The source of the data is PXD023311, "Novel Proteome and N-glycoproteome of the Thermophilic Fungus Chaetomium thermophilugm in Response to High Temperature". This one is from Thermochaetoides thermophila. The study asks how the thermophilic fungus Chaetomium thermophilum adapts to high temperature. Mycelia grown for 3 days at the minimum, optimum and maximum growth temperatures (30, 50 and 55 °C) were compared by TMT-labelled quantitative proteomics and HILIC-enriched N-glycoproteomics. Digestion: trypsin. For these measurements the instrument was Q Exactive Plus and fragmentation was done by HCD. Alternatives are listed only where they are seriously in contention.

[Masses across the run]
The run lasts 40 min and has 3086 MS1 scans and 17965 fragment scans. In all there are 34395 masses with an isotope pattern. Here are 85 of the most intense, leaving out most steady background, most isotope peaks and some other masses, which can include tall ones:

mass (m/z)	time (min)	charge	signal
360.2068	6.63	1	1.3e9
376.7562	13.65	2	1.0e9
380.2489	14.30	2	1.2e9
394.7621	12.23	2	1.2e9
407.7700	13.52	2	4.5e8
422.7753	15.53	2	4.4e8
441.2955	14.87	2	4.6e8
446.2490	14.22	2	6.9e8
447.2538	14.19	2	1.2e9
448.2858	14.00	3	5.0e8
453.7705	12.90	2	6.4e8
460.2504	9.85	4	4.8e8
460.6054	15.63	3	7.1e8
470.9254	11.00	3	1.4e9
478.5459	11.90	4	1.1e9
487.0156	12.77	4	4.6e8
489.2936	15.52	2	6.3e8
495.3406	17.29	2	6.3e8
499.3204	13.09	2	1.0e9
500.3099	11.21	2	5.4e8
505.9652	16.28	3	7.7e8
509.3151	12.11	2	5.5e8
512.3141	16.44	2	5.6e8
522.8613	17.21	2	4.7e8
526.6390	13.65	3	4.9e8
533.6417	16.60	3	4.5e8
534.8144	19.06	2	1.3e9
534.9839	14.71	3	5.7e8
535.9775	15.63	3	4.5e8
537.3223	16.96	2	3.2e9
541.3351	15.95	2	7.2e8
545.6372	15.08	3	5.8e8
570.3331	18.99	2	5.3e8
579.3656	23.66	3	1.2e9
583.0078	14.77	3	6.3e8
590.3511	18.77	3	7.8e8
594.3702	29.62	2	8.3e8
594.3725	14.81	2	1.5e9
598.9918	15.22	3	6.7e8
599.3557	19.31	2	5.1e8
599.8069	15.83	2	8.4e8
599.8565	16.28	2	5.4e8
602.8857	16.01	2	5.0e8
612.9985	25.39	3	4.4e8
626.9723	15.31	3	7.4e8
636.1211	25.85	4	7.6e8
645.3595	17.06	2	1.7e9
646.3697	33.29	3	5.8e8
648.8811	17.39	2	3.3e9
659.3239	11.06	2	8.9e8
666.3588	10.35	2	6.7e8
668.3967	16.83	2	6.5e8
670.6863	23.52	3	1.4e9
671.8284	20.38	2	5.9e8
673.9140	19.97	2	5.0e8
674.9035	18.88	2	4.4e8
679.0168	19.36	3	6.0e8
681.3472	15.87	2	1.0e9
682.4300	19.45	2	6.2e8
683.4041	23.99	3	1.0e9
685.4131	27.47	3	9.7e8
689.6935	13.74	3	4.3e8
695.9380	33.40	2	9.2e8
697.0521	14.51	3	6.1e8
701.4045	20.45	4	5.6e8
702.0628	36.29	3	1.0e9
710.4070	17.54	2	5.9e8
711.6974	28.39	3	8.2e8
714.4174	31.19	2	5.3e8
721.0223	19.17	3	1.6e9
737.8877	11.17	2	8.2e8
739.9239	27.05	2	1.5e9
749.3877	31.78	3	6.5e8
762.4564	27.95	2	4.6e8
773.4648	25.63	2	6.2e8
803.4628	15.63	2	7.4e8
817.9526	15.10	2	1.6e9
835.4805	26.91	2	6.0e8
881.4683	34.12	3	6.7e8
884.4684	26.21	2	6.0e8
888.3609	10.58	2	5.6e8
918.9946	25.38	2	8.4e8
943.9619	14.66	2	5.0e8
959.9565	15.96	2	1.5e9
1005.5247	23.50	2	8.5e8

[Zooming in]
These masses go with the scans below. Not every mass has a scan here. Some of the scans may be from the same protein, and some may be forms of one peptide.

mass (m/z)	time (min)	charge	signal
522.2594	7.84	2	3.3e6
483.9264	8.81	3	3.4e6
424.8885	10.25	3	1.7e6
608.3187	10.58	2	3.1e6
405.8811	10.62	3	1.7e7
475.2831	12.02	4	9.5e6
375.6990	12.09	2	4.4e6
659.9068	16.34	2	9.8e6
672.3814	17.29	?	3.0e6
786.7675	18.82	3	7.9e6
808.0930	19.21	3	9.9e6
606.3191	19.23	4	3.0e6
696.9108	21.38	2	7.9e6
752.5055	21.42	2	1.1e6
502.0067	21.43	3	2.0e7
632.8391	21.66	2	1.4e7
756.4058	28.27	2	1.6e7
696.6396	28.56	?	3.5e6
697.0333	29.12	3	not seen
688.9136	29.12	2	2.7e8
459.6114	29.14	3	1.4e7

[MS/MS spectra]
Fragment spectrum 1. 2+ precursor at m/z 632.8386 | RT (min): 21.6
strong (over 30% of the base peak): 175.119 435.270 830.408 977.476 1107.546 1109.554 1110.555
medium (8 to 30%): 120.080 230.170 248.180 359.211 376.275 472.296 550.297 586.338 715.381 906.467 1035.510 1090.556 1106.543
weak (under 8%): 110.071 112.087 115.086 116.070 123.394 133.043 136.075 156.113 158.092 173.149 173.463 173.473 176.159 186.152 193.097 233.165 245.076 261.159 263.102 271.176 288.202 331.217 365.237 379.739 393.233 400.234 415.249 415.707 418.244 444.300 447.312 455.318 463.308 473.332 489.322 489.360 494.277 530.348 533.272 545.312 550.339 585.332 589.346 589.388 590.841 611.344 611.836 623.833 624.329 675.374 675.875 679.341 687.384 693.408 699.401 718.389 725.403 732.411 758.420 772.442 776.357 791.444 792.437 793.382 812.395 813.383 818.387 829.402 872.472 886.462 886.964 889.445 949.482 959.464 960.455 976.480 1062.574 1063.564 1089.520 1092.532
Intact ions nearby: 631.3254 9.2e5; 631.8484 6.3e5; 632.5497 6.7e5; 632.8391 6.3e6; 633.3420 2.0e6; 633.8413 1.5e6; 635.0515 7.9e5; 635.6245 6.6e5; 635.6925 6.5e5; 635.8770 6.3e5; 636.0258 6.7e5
Shortlist: {"[TMT6plex]-ELNEDFIR": "confident, 99%"}
Protein: AP-2 complex subunit alpha (CTHT_0005520, G0RY58, Chaetomium thermophilum)
Peak assignments:
  112.09 imm R-NH3
  120.08 imm F
  158.09 y1-NH3
  175.12 y1
  230.17 tag ion
  233.17 int(FI-CO)
  245.08 int(ED)
  261.16 int(FI)
  263.10 int(DF)
  271.18 y2-NH3
  288.20 y2
  331.22 a1
  359.21 b1
  418.24 y3-NH3
  435.27 y3
  444.30 a2
  472.30 b2
  533.27 y4-NH3
  550.30 y4
  586.34 b3
  623.83 precursor-H2O^2
  624.33 precursor-NH3^2
  679.34 y5
  687.38 a4
  715.38 b4
  776.36 y6-NH3
  793.38 y6
  812.40 b5-H2O
  813.38 b5-NH3
  830.41 b5
  889.45 y7-NH3
  906.47 y7
  949.48 a6
  959.46 b6-H2O
  960.46 b6-NH3
  977.48 b6
  1090.56 b7

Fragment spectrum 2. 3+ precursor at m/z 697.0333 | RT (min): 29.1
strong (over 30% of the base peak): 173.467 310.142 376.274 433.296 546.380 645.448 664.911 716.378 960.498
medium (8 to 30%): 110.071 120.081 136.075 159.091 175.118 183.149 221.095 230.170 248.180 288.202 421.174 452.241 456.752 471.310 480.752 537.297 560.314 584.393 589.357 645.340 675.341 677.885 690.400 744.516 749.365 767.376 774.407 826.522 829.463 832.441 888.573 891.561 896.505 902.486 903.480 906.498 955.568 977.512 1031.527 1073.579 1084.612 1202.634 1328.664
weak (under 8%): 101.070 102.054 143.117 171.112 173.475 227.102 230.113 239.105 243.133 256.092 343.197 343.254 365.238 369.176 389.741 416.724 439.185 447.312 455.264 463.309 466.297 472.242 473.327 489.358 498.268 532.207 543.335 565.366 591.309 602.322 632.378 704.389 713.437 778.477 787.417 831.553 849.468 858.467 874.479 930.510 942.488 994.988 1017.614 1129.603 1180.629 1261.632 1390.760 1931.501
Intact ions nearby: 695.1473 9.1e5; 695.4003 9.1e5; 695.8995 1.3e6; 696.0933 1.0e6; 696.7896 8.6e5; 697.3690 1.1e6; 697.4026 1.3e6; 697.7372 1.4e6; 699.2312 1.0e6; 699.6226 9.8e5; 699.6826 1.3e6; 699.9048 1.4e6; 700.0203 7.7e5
Shortlist: {"[TMT6plex]-QTADAITQAWVDGQSLR": "confident, 99%"}
Protein: 2-methylcitrate dehydratase-like protein (CTHT_0013170, G0S1D1, Chaetomium thermophilum)
Peak assignments:
  101.07 imm Q
  159.09 imm W
  175.12 y1
  230.17 tag ion
  288.20 y2
  343.20 int(ITQ)
  480.75 y8^2
  560.31 y5
  645.34 b4
  675.34 y6
  716.38 b5
  774.41 y7
  829.46 b6
  930.51 b7
  942.49 y8-H2O
  960.50 y8
  1031.53 y9
  1129.60 b9

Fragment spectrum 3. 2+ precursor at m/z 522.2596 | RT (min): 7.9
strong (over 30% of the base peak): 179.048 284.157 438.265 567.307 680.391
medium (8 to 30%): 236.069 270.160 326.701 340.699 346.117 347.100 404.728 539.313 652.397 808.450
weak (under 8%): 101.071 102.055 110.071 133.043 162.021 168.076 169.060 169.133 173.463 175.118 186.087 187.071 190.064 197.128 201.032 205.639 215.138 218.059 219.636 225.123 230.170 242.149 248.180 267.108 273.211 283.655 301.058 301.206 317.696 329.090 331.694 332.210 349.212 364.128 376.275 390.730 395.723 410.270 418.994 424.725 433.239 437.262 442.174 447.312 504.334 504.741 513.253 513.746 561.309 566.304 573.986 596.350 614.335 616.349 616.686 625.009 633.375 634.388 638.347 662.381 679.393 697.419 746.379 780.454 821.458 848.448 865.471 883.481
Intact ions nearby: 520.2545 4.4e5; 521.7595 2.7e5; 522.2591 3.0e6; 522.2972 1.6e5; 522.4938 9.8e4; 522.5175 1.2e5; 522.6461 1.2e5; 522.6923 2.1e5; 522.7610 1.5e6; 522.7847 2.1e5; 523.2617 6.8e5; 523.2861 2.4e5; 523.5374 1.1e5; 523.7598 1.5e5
Shortlist: {"[TMT6plex]-AHEIQGC[Carbamidomethyl]": "confident, 99%"}
Protein: 2-methylcitrate dehydratase-like protein (CTHT_0013170, G0S1D1, Chaetomium thermophilum)
Peak assignments:
  101.07 imm Q
  102.06 imm E
  110.07 imm H
  133.04 imm C(cam)
  179.05 y1
  186.09 int(QG)
  218.06 y2-H2O
  230.17 tag ion
  236.07 y2
  242.15 int(IQ)
  267.11 int(HE)
  273.21 a1
  301.21 b1
  331.69 b4-H2O^2
  340.70 b4^2
  346.12 y3-H2O
  347.10 y3-NH3
  364.13 y3
  395.72 b5-H2O^2
  404.73 b5^2
  410.27 a2
  424.73 b6-NH3^2
  433.24 b6^2
  438.27 b2
  513.25 precursor-H2O^2
  513.75 precursor-NH3^2
  539.31 a3
  567.31 b3
  652.40 a4
  662.38 b4-H2O
  680.39 b4
  780.45 a5
  808.45 b5
  848.45 b6-NH3
  865.47 b6

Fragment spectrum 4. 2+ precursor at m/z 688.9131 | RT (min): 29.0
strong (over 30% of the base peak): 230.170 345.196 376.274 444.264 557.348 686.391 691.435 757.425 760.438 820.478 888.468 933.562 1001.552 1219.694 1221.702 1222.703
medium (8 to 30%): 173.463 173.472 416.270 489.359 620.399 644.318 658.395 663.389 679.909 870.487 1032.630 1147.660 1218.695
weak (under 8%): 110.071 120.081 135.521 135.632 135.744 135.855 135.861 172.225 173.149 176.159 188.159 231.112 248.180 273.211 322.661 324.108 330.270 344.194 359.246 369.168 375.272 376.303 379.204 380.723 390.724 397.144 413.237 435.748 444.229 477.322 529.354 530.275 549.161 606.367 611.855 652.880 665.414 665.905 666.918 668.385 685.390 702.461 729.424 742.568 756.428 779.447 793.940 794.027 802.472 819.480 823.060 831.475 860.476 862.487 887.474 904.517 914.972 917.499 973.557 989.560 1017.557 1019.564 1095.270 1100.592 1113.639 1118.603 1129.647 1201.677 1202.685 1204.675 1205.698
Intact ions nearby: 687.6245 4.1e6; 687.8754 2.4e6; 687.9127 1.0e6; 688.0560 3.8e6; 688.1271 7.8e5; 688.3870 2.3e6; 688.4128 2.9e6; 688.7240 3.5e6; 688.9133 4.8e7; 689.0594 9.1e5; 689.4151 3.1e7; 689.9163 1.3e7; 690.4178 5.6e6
Shortlist: {"[TMT6plex]-DVLEAMIK[TMT6plex]": "confident, 99%"}
Protein: 2-methylcitrate dehydratase-like protein (CTHT_0013170, G0S1D1, Chaetomium thermophilum)
Peak assignments:
  230.17 tag ion
  345.20 b1
  359.25 y1-NH3
  376.27 y1
  413.24 int(VLEA)
  416.27 a2
  444.26 b2
  489.36 y2
  529.35 a3
  557.35 b3
  620.40 y3
  658.40 a4
  668.39 b4-H2O
  679.91 precursor-H2O^2
  686.39 b4
  691.44 y4
  757.43 b5
  802.47 y5-H2O
  820.48 y5
  860.48 a6
  888.47 b6
  933.56 y6
  973.56 a7
  1001.55 b7
  1032.63 y7

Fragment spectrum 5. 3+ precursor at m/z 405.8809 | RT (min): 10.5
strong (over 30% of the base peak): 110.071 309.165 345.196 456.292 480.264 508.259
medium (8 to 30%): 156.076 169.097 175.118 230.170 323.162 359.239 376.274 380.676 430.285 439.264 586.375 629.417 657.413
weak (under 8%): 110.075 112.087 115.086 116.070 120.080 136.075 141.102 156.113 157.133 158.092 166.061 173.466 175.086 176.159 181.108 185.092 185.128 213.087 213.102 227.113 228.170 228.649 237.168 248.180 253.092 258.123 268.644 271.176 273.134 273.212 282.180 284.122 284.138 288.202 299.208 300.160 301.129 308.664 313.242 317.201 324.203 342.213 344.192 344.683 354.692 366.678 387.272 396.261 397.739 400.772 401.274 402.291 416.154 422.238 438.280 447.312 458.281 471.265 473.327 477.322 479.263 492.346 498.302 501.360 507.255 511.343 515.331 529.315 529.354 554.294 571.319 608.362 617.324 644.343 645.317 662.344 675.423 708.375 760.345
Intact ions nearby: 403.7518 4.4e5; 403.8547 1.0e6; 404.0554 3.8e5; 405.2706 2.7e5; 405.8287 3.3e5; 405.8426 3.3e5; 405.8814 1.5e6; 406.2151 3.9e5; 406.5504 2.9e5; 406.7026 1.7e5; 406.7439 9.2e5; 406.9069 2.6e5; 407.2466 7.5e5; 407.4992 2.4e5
Shortlist: {"[TMT6plex]-DYHDPALR": "confident, 99%"}
Protein: 2-methylcitrate dehydratase-like protein (CTHT_0013170, G0S1D1, Chaetomium thermophilum)
Peak assignments:
  110.07 imm H
  112.09 imm R-NH3
  136.08 imm Y
  141.10 int(PA-CO)
  157.13 int(AL-CO)
  158.09 y1-NH3
  169.10 int(PA)
  175.12 y1
  185.09 int(DP-CO)
  185.13 int(AL)
  213.09 int(DP)
  228.65 y4^2
  230.17 tag ion
  253.09 int(HD)
  271.18 y2-NH3
  273.13 int(YH-CO)
  282.18 int(PAL)
  284.12 int(DPA)
  288.20 y2
  301.13 int(YH)
  317.20 a1
  323.16 b3^2
  342.21 y3-NH3
  345.20 b1
  354.69 y6^2
  359.24 y3
  380.68 b4^2
  416.15 int(YHD)
  438.28 y4-H2O
  439.26 y4-NH3
  456.29 y4
  480.26 a2
  508.26 b2
  554.29 y5-NH3
  571.32 y5
  617.32 a3
  645.32 b3
  708.38 y6
  760.35 b4

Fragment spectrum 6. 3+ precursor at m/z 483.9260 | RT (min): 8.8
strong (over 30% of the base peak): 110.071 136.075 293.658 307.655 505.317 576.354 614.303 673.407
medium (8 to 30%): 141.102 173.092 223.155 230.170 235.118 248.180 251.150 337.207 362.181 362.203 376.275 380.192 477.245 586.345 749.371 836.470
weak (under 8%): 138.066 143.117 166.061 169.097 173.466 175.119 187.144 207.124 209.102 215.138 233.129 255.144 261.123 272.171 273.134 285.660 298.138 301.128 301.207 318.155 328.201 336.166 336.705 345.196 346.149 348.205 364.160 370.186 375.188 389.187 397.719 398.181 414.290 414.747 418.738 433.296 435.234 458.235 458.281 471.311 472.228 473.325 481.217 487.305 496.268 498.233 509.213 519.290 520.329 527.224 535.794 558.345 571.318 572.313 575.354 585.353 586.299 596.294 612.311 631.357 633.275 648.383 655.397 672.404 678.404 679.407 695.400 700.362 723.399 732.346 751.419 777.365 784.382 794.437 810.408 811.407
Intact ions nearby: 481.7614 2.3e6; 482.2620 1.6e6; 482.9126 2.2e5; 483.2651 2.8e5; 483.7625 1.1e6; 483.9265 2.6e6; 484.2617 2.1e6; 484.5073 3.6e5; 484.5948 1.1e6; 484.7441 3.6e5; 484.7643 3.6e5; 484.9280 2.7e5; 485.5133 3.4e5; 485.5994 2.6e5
Shortlist: {"HLEPHYPAEK[TMT6plex]": "confident, 99%"}
Protein: 2-methylcitrate dehydratase-like protein (CTHT_0013170, G0S1D1, Chaetomium thermophilum)
Peak assignments:
  110.07 imm H
  136.08 imm Y
  141.10 int(PA-CO)
  169.10 int(PA)
  207.12 int(PH-CO)
  223.16 a2
  230.17 tag ion
  233.13 int(YP-CO)
  235.12 int(PH)
  251.15 b2
  261.12 int(YP)
  273.13 int(HY-CO)
  298.14 int(PAE)
  301.13 int(HY)
  307.66 b5^2
  328.20 y4-H2O^2
  337.21 y4^2
  346.15 int(EPH-H2O)
  362.18 b3-H2O
  364.16 int(EPH)
  376.28 y1
  380.19 b3
  389.19 b6^2
  398.18 int(PHY)
  418.74 y5^2
  477.25 b4
  487.31 y2-H2O
  505.32 y2
  527.22 int(EPHY)
  535.79 y7^2
  558.35 y3-H2O
  576.35 y3
  596.29 b5-H2O
  614.30 b5
  655.40 y4-H2O
  673.41 y4
  749.37 a6
  777.37 b6
  836.47 y5

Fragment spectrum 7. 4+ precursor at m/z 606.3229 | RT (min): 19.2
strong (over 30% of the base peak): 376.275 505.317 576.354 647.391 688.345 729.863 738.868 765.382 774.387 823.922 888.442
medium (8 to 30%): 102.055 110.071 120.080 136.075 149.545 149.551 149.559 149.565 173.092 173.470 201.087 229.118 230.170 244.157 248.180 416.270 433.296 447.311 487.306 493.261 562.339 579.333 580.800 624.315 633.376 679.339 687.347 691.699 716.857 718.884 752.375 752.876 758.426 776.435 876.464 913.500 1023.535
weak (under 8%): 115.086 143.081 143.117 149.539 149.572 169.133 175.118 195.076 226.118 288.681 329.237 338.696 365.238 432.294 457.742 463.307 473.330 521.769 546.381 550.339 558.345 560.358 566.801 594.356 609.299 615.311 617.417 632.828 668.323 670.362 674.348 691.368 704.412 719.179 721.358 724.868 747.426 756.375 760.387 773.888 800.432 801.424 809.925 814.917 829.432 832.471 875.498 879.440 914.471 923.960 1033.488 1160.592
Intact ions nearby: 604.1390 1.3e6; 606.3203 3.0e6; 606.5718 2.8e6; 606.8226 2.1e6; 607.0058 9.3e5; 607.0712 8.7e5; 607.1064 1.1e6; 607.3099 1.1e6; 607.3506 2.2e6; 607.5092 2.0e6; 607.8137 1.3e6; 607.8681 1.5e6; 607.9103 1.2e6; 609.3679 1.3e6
Shortlist: {"[TMT6plex]-VSYPAEFHSQTAVEAAEK[TMT6plex]": "confident, 99%"}
Protein: 2-methylcitrate dehydratase-like protein (CTHT_0013170, G0S1D1, Chaetomium thermophilum)
Peak assignments:
  102.06 imm E
  110.07 imm H
  115.09 int(AA-CO)
  120.08 imm F
  136.08 imm Y
  143.08 int(AA)
  173.09 int(TA)
  201.09 int(AE)
  229.12 int(VE)
  230.17 tag ion
  244.16 y2-H2O^2
  288.68 y3^2
  329.24 b1
  376.28 y1
  416.27 b2
  487.31 y2-H2O
  505.32 y2
  558.35 y3-H2O
  576.35 y3
  579.33 b3
  580.80 b8^2
  615.31 y15^3
  624.32 b9^2
  647.39 y4
  679.34 b10-H2O^2
  688.35 b10^2
  691.37 y11-H2O^2
  729.86 b11-H2O^2
  738.87 b11^2
  747.43 b5
  758.43 y5-H2O
  765.38 b12-H2O^2
  774.39 b12^2
  776.44 y5
  814.92 b13-H2O^2
  823.92 b13^2
  875.50 y6
  876.46 b6
  879.44 b14-H2O^2
  888.44 b14^2
  923.96 b15^2
  1023.54 b7
  1160.59 b8

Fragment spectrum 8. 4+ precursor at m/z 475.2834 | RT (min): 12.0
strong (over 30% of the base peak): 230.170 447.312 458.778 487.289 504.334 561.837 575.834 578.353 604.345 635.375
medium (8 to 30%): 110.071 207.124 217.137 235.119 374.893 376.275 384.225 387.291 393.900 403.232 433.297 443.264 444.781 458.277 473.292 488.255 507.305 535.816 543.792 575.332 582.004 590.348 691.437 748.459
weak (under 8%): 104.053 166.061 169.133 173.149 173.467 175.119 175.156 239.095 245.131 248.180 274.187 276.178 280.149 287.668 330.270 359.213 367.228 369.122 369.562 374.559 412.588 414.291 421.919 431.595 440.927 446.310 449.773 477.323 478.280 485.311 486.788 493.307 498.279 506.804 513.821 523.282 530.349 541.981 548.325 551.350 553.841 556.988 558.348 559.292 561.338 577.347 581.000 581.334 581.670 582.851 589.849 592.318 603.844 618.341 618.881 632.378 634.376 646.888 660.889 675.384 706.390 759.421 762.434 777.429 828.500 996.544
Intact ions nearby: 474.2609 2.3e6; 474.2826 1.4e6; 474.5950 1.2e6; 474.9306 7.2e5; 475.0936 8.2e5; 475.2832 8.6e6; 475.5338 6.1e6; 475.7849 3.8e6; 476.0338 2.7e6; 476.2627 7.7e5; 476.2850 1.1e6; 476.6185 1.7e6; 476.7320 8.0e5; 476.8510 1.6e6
Shortlist: {"[TMT6plex]-EEAK[TMT6plex]PH[Carbamidomethyl]IMAK[TMT6plex]": "likely, 65%", "[TMT6plex]-EEAK[TMT6plex]PHIM[Carbamidomethyl]AK[TMT6plex]": "unlikely, 5%"}
These differ only in where the modification sits.
Protein: 2-methylcitrate dehydratase-like protein (CTHT_0013170, G0S1D1, Chaetomium thermophilum), if the peptide is right
Peak assignments under the best match:
  104.05 imm M
  110.07 imm H
  230.17 tag ion
  359.21 b1
  376.28 y1
  403.23 b6^3
  440.93 b7^3
  443.26 y5^2
  447.31 y2
  449.77 b4-H2O^2
  458.78 b4^2
  488.26 b2
  507.31 b5^2
  558.35 int(EAK[TMT6plex])
  559.29 b3
  578.35 y3
  604.35 b6^2
  660.89 b7^2
  691.44 y4

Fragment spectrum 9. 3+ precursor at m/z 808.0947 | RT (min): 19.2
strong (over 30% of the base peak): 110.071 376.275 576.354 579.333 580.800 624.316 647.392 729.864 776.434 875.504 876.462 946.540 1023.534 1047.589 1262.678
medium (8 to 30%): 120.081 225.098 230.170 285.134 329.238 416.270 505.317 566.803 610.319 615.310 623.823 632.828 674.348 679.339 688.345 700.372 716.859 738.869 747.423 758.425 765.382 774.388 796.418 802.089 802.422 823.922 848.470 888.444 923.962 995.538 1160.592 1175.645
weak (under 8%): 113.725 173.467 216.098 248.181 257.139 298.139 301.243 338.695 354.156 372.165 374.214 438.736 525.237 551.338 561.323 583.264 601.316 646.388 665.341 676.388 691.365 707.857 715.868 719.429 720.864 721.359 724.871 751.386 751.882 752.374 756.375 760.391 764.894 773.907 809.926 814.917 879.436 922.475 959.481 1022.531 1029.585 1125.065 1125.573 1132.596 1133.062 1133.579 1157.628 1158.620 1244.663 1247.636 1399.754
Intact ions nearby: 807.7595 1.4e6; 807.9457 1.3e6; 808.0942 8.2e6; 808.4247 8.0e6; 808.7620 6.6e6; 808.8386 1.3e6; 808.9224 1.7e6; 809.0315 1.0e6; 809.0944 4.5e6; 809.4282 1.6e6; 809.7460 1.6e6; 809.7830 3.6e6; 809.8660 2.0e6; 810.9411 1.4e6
Same neutral mass as scan 7, in a different charge state and at about the same time. The peaks in common include scan 7's b14^2, b15^2, y1, y2, y3, y4, y5 and y6.
Shortlist: {"[TMT6plex]-VSYPAEFHSQTAVEAAEK[TMT6plex]": "confident, 99%"}
Protein: 2-methylcitrate dehydratase-like protein (CTHT_0013170, G0S1D1, Chaetomium thermophilum)
Peak assignments:
  110.07 imm H
  120.08 imm F
  216.10 int(SQ)
  225.10 int(HS)
  230.17 tag ion
  257.14 int(FH-CO)
  285.13 int(FH)
  298.14 int(PAE)
  301.24 a1
  329.24 b1
  354.16 int(FHS-H2O)
  372.17 int(FHS)
  376.28 y1
  416.27 b2
  505.32 y2
  551.34 a3
  561.32 b3-H2O
  576.35 y3
  579.33 b3
  580.80 b8^2
  615.31 b9-H2O^2
  624.32 b9^2
  647.39 y4
  676.39 b4
  679.34 b10-H2O^2
  688.35 b10^2
  691.37 y11-H2O^2
  700.37 y11^2
  719.43 a5
  729.86 b11-H2O^2
  738.87 b11^2
  747.42 b5
  758.43 y5-H2O
  764.89 y12-H2O^2
  765.38 b12-H2O^2
  773.91 y12^2
  774.39 b12^2
  776.43 y5
  802.09 precursor-H2O^3
  802.42 precursor-NH3^3
  814.92 b13-H2O^2
  823.92 b13^2
  848.47 a6
  875.50 y6
  876.46 b6
  879.44 b14-H2O^2
  888.44 b14^2
  922.48 y15^2
  923.96 b15^2
  946.54 y7
  959.48 b16^2
  995.54 a7
  1023.53 b7
  1029.59 y8-H2O
  1047.59 y8
  1132.60 a8
  1157.63 y9-H2O
  1158.62 y9-NH3
  1160.59 b8
  1175.65 y9
  1244.66 y10-H2O
  1247.64 b9
  1262.68 y10

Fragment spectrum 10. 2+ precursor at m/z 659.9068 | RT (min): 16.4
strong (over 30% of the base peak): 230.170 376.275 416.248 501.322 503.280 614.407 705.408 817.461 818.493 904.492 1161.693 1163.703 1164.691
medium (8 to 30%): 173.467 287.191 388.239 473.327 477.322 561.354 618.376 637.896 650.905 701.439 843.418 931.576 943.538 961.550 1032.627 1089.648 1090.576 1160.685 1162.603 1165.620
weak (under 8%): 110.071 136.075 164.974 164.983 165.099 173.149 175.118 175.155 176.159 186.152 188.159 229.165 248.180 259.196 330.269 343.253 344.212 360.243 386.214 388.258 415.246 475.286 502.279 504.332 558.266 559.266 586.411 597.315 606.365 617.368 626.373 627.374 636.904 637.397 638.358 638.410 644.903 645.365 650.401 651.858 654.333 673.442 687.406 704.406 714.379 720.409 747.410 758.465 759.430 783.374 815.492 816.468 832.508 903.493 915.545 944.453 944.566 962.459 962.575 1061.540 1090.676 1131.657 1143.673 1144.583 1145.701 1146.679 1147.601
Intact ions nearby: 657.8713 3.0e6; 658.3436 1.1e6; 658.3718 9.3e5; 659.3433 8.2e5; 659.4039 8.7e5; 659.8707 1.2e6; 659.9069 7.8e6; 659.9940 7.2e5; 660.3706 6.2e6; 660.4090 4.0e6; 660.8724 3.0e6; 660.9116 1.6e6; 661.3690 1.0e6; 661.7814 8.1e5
Shortlist: {"[TMT6plex]-GTLLSGGQK[TMT6plex]": "confident, 99%"}
Protein: Mating factor A secretion protein STE6-like protein (CTHT_0025690, G0S617, Chaetomium thermophilum)
Peak assignments:
  230.17 tag ion
  259.20 a1
  287.19 b1
  360.24 a2
  376.28 y1
  388.24 b2
  473.33 a3
  501.32 b3
  504.33 y2
  561.35 y3
  586.41 a4
  614.41 b4
  618.38 y4
  650.91 precursor-H2O^2
  673.44 a5
  701.44 b5
  705.41 y5
  758.47 b6
  818.49 y6
  915.55 a8
  931.58 y7
  943.54 b8
  1032.63 y8

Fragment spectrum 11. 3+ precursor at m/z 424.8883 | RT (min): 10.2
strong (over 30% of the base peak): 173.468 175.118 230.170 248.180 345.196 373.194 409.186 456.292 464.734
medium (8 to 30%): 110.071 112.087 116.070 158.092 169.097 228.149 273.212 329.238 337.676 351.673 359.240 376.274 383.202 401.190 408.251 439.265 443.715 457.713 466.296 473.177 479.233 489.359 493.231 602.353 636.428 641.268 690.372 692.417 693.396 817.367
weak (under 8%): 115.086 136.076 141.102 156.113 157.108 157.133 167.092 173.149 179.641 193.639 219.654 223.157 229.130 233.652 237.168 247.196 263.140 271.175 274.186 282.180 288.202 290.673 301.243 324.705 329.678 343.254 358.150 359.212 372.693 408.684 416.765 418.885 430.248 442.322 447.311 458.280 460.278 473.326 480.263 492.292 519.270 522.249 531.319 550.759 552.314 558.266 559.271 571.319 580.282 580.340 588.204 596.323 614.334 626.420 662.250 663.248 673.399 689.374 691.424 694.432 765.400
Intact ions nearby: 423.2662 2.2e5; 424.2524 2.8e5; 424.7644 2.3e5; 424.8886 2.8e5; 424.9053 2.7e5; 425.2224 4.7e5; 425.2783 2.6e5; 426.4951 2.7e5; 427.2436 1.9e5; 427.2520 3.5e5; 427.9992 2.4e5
Compared with scan 5, the neutral mass is about 57.02 Da heavier. The peaks in common include that scan's b1, y1, y2, y3, y4 and y5. Shifted by that mass, divided by the ion's charge: that scan's b3^2 to 351.67, b4 to 817.37, b4^2 to 409.19, y6 to 765.40, y6^2 to 383.20.
Shortlist: {"[TMT6plex]-DYH[Carbamidomethyl]DPALR": "probable, 90%"}
Protein: 2-methylcitrate dehydratase-like protein (CTHT_0013170, G0S1D1, Chaetomium thermophilum)
Peak assignments:
  110.07 imm H
  112.09 imm R-NH3
  136.08 imm Y
  141.10 int(PA-CO)
  157.11 y1-H2O
  158.09 y1-NH3
  169.10 int(PA)
  175.12 y1
  230.17 tag ion
  271.18 y2-NH3
  282.18 int(PAL)
  288.20 y2
  345.20 b1
  351.67 b3^2
  358.15 int(YH[Carbamidomethyl])
  359.24 y3
  383.20 y6^2
  409.19 b4^2
  418.89 precursor-H2O^3
  439.27 y4-NH3
  456.29 y4
  457.71 b5^2
  464.73 y7^2
  473.18 int(YH[Carbamidomethyl]D)
  480.26 a2
  493.23 b6^2
  571.32 y5
  765.40 y6
  817.37 b4

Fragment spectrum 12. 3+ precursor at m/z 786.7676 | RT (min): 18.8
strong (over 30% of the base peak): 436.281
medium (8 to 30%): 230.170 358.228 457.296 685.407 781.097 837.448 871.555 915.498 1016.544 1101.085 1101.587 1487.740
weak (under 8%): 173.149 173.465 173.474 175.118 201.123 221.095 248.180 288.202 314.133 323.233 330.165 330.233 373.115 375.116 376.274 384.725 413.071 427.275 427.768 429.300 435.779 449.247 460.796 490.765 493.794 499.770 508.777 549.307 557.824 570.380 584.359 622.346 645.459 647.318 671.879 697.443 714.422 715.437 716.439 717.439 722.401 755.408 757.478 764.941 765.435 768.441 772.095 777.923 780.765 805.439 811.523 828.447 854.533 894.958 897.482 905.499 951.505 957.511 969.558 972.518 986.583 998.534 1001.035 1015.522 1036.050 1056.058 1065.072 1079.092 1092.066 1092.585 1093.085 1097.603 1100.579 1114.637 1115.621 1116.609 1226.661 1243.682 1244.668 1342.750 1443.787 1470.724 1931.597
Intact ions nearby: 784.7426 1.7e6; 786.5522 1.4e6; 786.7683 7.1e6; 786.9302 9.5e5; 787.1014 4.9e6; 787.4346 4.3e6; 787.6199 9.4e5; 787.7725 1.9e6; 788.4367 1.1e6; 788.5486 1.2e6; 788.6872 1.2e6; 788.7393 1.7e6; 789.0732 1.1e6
Shortlist: {"[TMT6plex]-QVLDTETVEQDPEK[TMT6plex]LR": "confident, 99%"}
Protein: 26S proteasome regulatory subunit rpn5-like protein (CTHT_0014020, G0S1L4, Chaetomium thermophilum)
Peak assignments:
  175.12 y1
  201.12 int(TV)
  230.17 tag ion
  288.20 y2
  323.23 y3^2
  330.17 int(LDT)
  330.23 a1
  358.23 b1
  427.28 y5-H2O^2
  427.77 y5-NH3^2
  429.30 a2
  436.28 y5^2
  457.30 b2
  493.79 y6^2
  549.31 y7-NH3^2
  557.82 y7^2
  570.38 b3
  584.36 int(PEK[TMT6plex])
  622.35 y8^2
  645.46 y3
  671.88 y9^2
  685.41 b4
  697.44 int(PEK[TMT6plex]L)
  722.40 y10^2
  757.48 y4-NH3
  768.44 b5-H2O
  777.92 y11-H2O^2
  780.77 precursor-H2O^3
  781.10 precursor-NH3^3
  828.45 y12-H2O^2
  837.45 y12^2
  854.53 y5-NH3
  871.56 y5
  894.96 y13^2
  897.48 b6-H2O
  915.50 b6
  951.51 y14^2
  969.56 y6-NH3
  986.58 y6
  998.53 b7-H2O
  1001.04 y15^2
  1016.54 b7
  1036.05 b14^2
  1092.59 b15^2
  1093.09 b15^2 isotope
  1097.60 b8-H2O
  1114.64 y7
  1115.62 b8
  1243.68 y8
  1342.75 y9
  1443.79 y10
  1470.72 b11-NH3
  1487.74 b11

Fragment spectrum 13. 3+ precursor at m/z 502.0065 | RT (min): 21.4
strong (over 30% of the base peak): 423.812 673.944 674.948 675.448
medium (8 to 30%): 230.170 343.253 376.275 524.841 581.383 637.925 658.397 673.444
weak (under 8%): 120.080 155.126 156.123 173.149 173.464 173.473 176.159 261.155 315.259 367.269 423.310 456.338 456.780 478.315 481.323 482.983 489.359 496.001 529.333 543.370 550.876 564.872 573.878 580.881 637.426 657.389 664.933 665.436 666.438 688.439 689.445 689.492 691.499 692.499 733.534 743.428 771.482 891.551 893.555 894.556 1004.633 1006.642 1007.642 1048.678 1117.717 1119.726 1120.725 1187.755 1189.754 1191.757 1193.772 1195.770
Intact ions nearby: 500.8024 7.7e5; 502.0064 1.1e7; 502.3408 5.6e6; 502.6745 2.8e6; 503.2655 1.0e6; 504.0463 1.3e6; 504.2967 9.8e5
Shortlist: {"[TMT6plex]-ILSDIK[TMT6plex]K[TMT6plex]": "confident, 99%"}
Protein: 26S proteasome regulatory subunit rpn5-like protein (CTHT_0014020, G0S1L4, Chaetomium thermophilum)
Peak assignments:
  230.17 tag ion
  315.26 a1
  343.25 b1
  367.27 y2^2
  376.28 y1
  423.81 y3^2
  456.34 b2
  481.32 y4^2
  496.00 precursor-H2O^3
  524.84 y5^2
  543.37 b3
  564.87 b6^2
  581.38 y6^2
  658.40 b4
  733.53 y2
  771.48 b5
  1048.68 y5

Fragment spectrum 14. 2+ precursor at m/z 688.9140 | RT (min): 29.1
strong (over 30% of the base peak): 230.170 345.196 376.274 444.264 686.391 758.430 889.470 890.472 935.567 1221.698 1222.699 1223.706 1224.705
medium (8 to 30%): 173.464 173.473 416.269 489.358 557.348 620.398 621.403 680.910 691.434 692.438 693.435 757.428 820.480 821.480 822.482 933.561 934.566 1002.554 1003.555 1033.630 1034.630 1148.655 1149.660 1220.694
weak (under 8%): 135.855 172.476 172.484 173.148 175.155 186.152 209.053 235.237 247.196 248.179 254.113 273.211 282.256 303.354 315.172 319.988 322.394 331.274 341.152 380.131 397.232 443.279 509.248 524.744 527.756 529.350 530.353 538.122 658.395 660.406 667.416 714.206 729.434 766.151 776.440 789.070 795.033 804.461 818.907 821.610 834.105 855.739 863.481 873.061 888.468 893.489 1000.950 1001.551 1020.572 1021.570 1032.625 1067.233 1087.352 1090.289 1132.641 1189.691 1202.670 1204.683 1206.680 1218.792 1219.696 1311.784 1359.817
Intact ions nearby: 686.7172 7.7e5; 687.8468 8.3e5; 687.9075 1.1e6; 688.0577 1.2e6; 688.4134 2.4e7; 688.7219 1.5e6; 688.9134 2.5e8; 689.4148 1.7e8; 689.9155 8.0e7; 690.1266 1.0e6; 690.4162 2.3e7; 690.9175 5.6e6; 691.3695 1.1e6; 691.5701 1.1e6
The same precursor as scan 4 and at about the same time. Shared peaks include scan 4's b7, y1, y2, y3, y4, y5, y6 and y7.
Shortlist: {"[TMT6plex]-DVLEAMIK[TMT6plex]": "confident, 99%"}
Protein: 2-methylcitrate dehydratase-like protein (CTHT_0013170, G0S1D1, Chaetomium thermophilum)
Peak assignments:
  230.17 tag ion
  345.20 b1
  376.27 y1
  416.27 a2
  444.26 b2
  489.36 y2
  529.35 a3
  557.35 b3
  620.40 y3
  658.40 a4
  686.39 b4
  691.43 y4
  729.43 a5
  757.43 b5
  820.48 y5
  888.47 b6
  933.56 y6
  1001.55 b7
  1032.63 y7

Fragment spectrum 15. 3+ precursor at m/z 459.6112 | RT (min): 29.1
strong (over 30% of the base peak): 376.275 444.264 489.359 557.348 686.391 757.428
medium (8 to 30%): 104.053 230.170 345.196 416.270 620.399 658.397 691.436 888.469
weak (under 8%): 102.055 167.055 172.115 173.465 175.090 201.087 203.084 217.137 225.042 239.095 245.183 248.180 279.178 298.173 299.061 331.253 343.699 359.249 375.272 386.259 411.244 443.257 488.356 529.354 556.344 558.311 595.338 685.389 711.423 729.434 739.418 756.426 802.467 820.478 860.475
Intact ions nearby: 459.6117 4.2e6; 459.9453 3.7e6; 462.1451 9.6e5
The same neutral mass as scan 4, at another charge and at about the same time. Shared peaks include that scan's b4, b5, b6, y1, y2, y3, y4 and y5.
Shortlist: {"[TMT6plex]-DVLEAMIK[TMT6plex]": "confident, 99%"}
Protein: 2-methylcitrate dehydratase-like protein (CTHT_0013170, G0S1D1, Chaetomium thermophilum)
Peak assignments:
  102.06 imm E
  104.05 imm M
  175.09 int(AM-CO)
  201.09 int(EA)
  203.08 int(AM)
  230.17 tag ion
  245.18 y2^2
  345.20 b1
  359.25 y1-NH3
  376.28 y1
  416.27 a2
  444.26 b2
  489.36 y2
  529.35 a3
  557.35 b3
  620.40 y3
  658.40 a4
  686.39 b4
  691.44 y4
  729.43 a5
  739.42 b5-H2O
  757.43 b5
  802.47 y5-H2O
  820.48 y5
  860.48 a6
  888.47 b6

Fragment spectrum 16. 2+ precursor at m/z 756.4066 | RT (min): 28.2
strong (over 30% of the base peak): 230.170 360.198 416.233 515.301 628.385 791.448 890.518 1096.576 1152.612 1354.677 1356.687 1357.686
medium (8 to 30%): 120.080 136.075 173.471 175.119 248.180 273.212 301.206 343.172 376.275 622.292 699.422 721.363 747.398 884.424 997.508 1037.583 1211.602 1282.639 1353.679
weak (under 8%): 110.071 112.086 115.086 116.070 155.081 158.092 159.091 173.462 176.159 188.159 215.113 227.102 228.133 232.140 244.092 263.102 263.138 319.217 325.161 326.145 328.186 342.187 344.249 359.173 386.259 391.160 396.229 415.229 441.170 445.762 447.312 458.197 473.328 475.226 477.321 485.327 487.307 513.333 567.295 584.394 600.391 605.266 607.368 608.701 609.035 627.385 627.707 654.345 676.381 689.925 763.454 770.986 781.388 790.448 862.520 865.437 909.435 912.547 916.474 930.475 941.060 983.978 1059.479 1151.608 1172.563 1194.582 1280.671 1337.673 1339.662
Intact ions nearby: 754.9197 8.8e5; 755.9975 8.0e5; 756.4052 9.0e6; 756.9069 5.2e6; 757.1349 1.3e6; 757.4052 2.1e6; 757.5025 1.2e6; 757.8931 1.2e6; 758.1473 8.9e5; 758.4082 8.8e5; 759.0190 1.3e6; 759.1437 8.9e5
Shortlist: {"[TMT6plex]-ADVIYVFDQGR": "confident, 99%"}
Protein: Mating factor A secretion protein STE6-like protein (CTHT_0025690, G0S617, Chaetomium thermophilum)
Peak assignments:
  112.09 imm R-NH3
  120.08 imm F
  136.08 imm Y
  158.09 y1-NH3
  175.12 y1
  215.11 y2-NH3
  230.17 tag ion
  232.14 y2
  244.09 int(DQ)
  263.10 int(FD)
  263.14 int(YV)
  273.21 a1
  301.21 b1
  328.19 int(DVI)
  342.19 y3-H2O
  343.17 y3-NH3
  360.20 y3
  391.16 int(FDQ)
  416.23 b2
  458.20 y4-NH3
  475.23 y4
  487.31 a3
  515.30 b3
  600.39 a4
  605.27 y5-NH3
  622.29 y5
  628.39 b4
  721.36 y6
  747.40 precursor-H2O^2
  763.45 a5
  791.45 b5
  862.52 a6
  884.42 y7
  890.52 b6
  997.51 y8
  1037.58 b7
  1096.58 y9
  1152.61 b8
  1194.58 y10-NH3
  1211.60 y10
  1280.67 b9

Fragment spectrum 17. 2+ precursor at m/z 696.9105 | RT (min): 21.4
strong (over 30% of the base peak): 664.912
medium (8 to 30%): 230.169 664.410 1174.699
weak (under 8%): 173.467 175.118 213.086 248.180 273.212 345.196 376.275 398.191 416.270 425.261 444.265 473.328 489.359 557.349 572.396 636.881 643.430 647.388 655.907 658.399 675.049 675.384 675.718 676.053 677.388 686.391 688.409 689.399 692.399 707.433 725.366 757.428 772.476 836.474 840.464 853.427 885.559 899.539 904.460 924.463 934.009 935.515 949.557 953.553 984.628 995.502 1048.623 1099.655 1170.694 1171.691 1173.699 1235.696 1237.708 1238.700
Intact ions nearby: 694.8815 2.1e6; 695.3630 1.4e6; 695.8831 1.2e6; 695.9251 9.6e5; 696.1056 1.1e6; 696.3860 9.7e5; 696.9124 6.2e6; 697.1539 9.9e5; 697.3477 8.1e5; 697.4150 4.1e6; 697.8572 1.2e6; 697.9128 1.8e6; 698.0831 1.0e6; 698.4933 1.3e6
Compared with scan 14, this peptide measures about 15.99 Da heavier. Shared peaks include that scan's b1, b2, b3, b4, b5, y1 and y2. Moved by the same mass: that scan's b6 to 904.46, y4 to 707.43, y5 to 836.47, y6 to 949.56, y7 to 1048.62.
Shortlist: {"[TMT6plex]-DVLEAM[Oxidation]IK[TMT6plex]": "confident, 99%"}
Protein: 2-methylcitrate dehydratase-like protein (CTHT_0013170, G0S1D1, Chaetomium thermophilum)
Peak assignments:
  230.17 tag ion
  345.20 b1
  376.28 y1
  416.27 a2
  444.27 b2
  489.36 y2
  557.35 b3
  572.40 y3-CH4SO
  643.43 y4-CH4SO
  658.40 a4
  664.91 precursor-CH4SO^2
  686.39 b4
  707.43 y4
  757.43 b5
  772.48 y5-CH4SO
  836.47 y5
  840.46 b6-CH4SO
  885.56 y6-CH4SO
  904.46 b6
  949.56 y6
  953.55 b7-CH4SO
  984.63 y7-CH4SO
  1048.62 y7

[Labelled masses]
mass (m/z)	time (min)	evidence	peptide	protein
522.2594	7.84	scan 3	[TMT6plex]-AHEIQGC[Carbamidomethyl]	2-methylcitrate dehydratase-like protein (G0S1D1)
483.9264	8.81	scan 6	HLEPHYPAEK[TMT6plex]	2-methylcitrate dehydratase-like protein (G0S1D1)
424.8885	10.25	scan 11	[TMT6plex]-DYH[Carbamidomethyl]DPALR	2-methylcitrate dehydratase-like protein (G0S1D1)
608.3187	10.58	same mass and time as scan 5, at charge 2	[TMT6plex]-DYHDPALR	2-methylcitrate dehydratase-like protein (G0S1D1)
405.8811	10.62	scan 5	[TMT6plex]-DYHDPALR	2-methylcitrate dehydratase-like protein (G0S1D1)
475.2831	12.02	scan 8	[TMT6plex]-EEAK[TMT6plex]PH[Carbamidomethyl]IMAK[TMT6plex] (uncertain)	2-methylcitrate dehydratase-like protein (G0S1D1), if the peptide is right
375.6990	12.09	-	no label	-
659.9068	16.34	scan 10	[TMT6plex]-GTLLSGGQK[TMT6plex]	Mating factor A secretion protein STE6-like protein (G0S617)
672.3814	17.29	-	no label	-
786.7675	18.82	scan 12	[TMT6plex]-QVLDTETVEQDPEK[TMT6plex]LR	26S proteasome regulatory subunit rpn5-like protein (G0S1L4)
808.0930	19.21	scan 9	[TMT6plex]-VSYPAEFHSQTAVEAAEK[TMT6plex]	2-methylcitrate dehydratase-like protein (G0S1D1)
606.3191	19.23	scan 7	[TMT6plex]-VSYPAEFHSQTAVEAAEK[TMT6plex]	2-methylcitrate dehydratase-like protein (G0S1D1)
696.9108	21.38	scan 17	[TMT6plex]-DVLEAM[Oxidation]IK[TMT6plex]	2-methylcitrate dehydratase-like protein (G0S1D1)
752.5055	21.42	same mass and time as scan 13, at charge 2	[TMT6plex]-ILSDIK[TMT6plex]K[TMT6plex]	26S proteasome regulatory subunit rpn5-like protein (G0S1L4)
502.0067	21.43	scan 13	[TMT6plex]-ILSDIK[TMT6plex]K[TMT6plex]	26S proteasome regulatory subunit rpn5-like protein (G0S1L4)
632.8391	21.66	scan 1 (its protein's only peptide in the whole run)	[TMT6plex]-ELNEDFIR	AP-2 complex subunit alpha (G0RY58) (rests on one peptide)
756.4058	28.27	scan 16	[TMT6plex]-ADVIYVFDQGR	Mating factor A secretion protein STE6-like protein (G0S617)
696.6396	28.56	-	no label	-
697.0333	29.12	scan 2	[TMT6plex]-QTADAITQAWVDGQSLR	2-methylcitrate dehydratase-like protein (G0S1D1)
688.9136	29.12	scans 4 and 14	[TMT6plex]-DVLEAMIK[TMT6plex]	2-methylcitrate dehydratase-like protein (G0S1D1)
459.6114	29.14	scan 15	[TMT6plex]-DVLEAMIK[TMT6plex]	2-methylcitrate dehydratase-like protein (G0S1D1)

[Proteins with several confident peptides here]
- Scans 2, 3, 4, 5, 6, 7, 9, 11, 14, 15 and 17: 6 peptides of 2-methylcitrate dehydratase-like protein (CTHT_0013170, G0S1D1, Chaetomium thermophilum). These scans cover residues 216-230, 266-282, 358-375, 470-477 and 522-531 of its 566 residues. Scan 8 may belong here too.
- Scans 10 and 16: 2 peptides of Mating factor A secretion protein STE6-like protein (CTHT_0025690, G0S617, Chaetomium thermophilum). These scans cover residues 1245-1253 and 1312-1322 of its 1351 residues.
- Scans 12 and 13: 2 peptides of 26S proteasome regulatory subunit rpn5-like protein (CTHT_0014020, G0S1L4, Chaetomium thermophilum). These scans cover residues 139-145 and 271-286 of its 493 residues.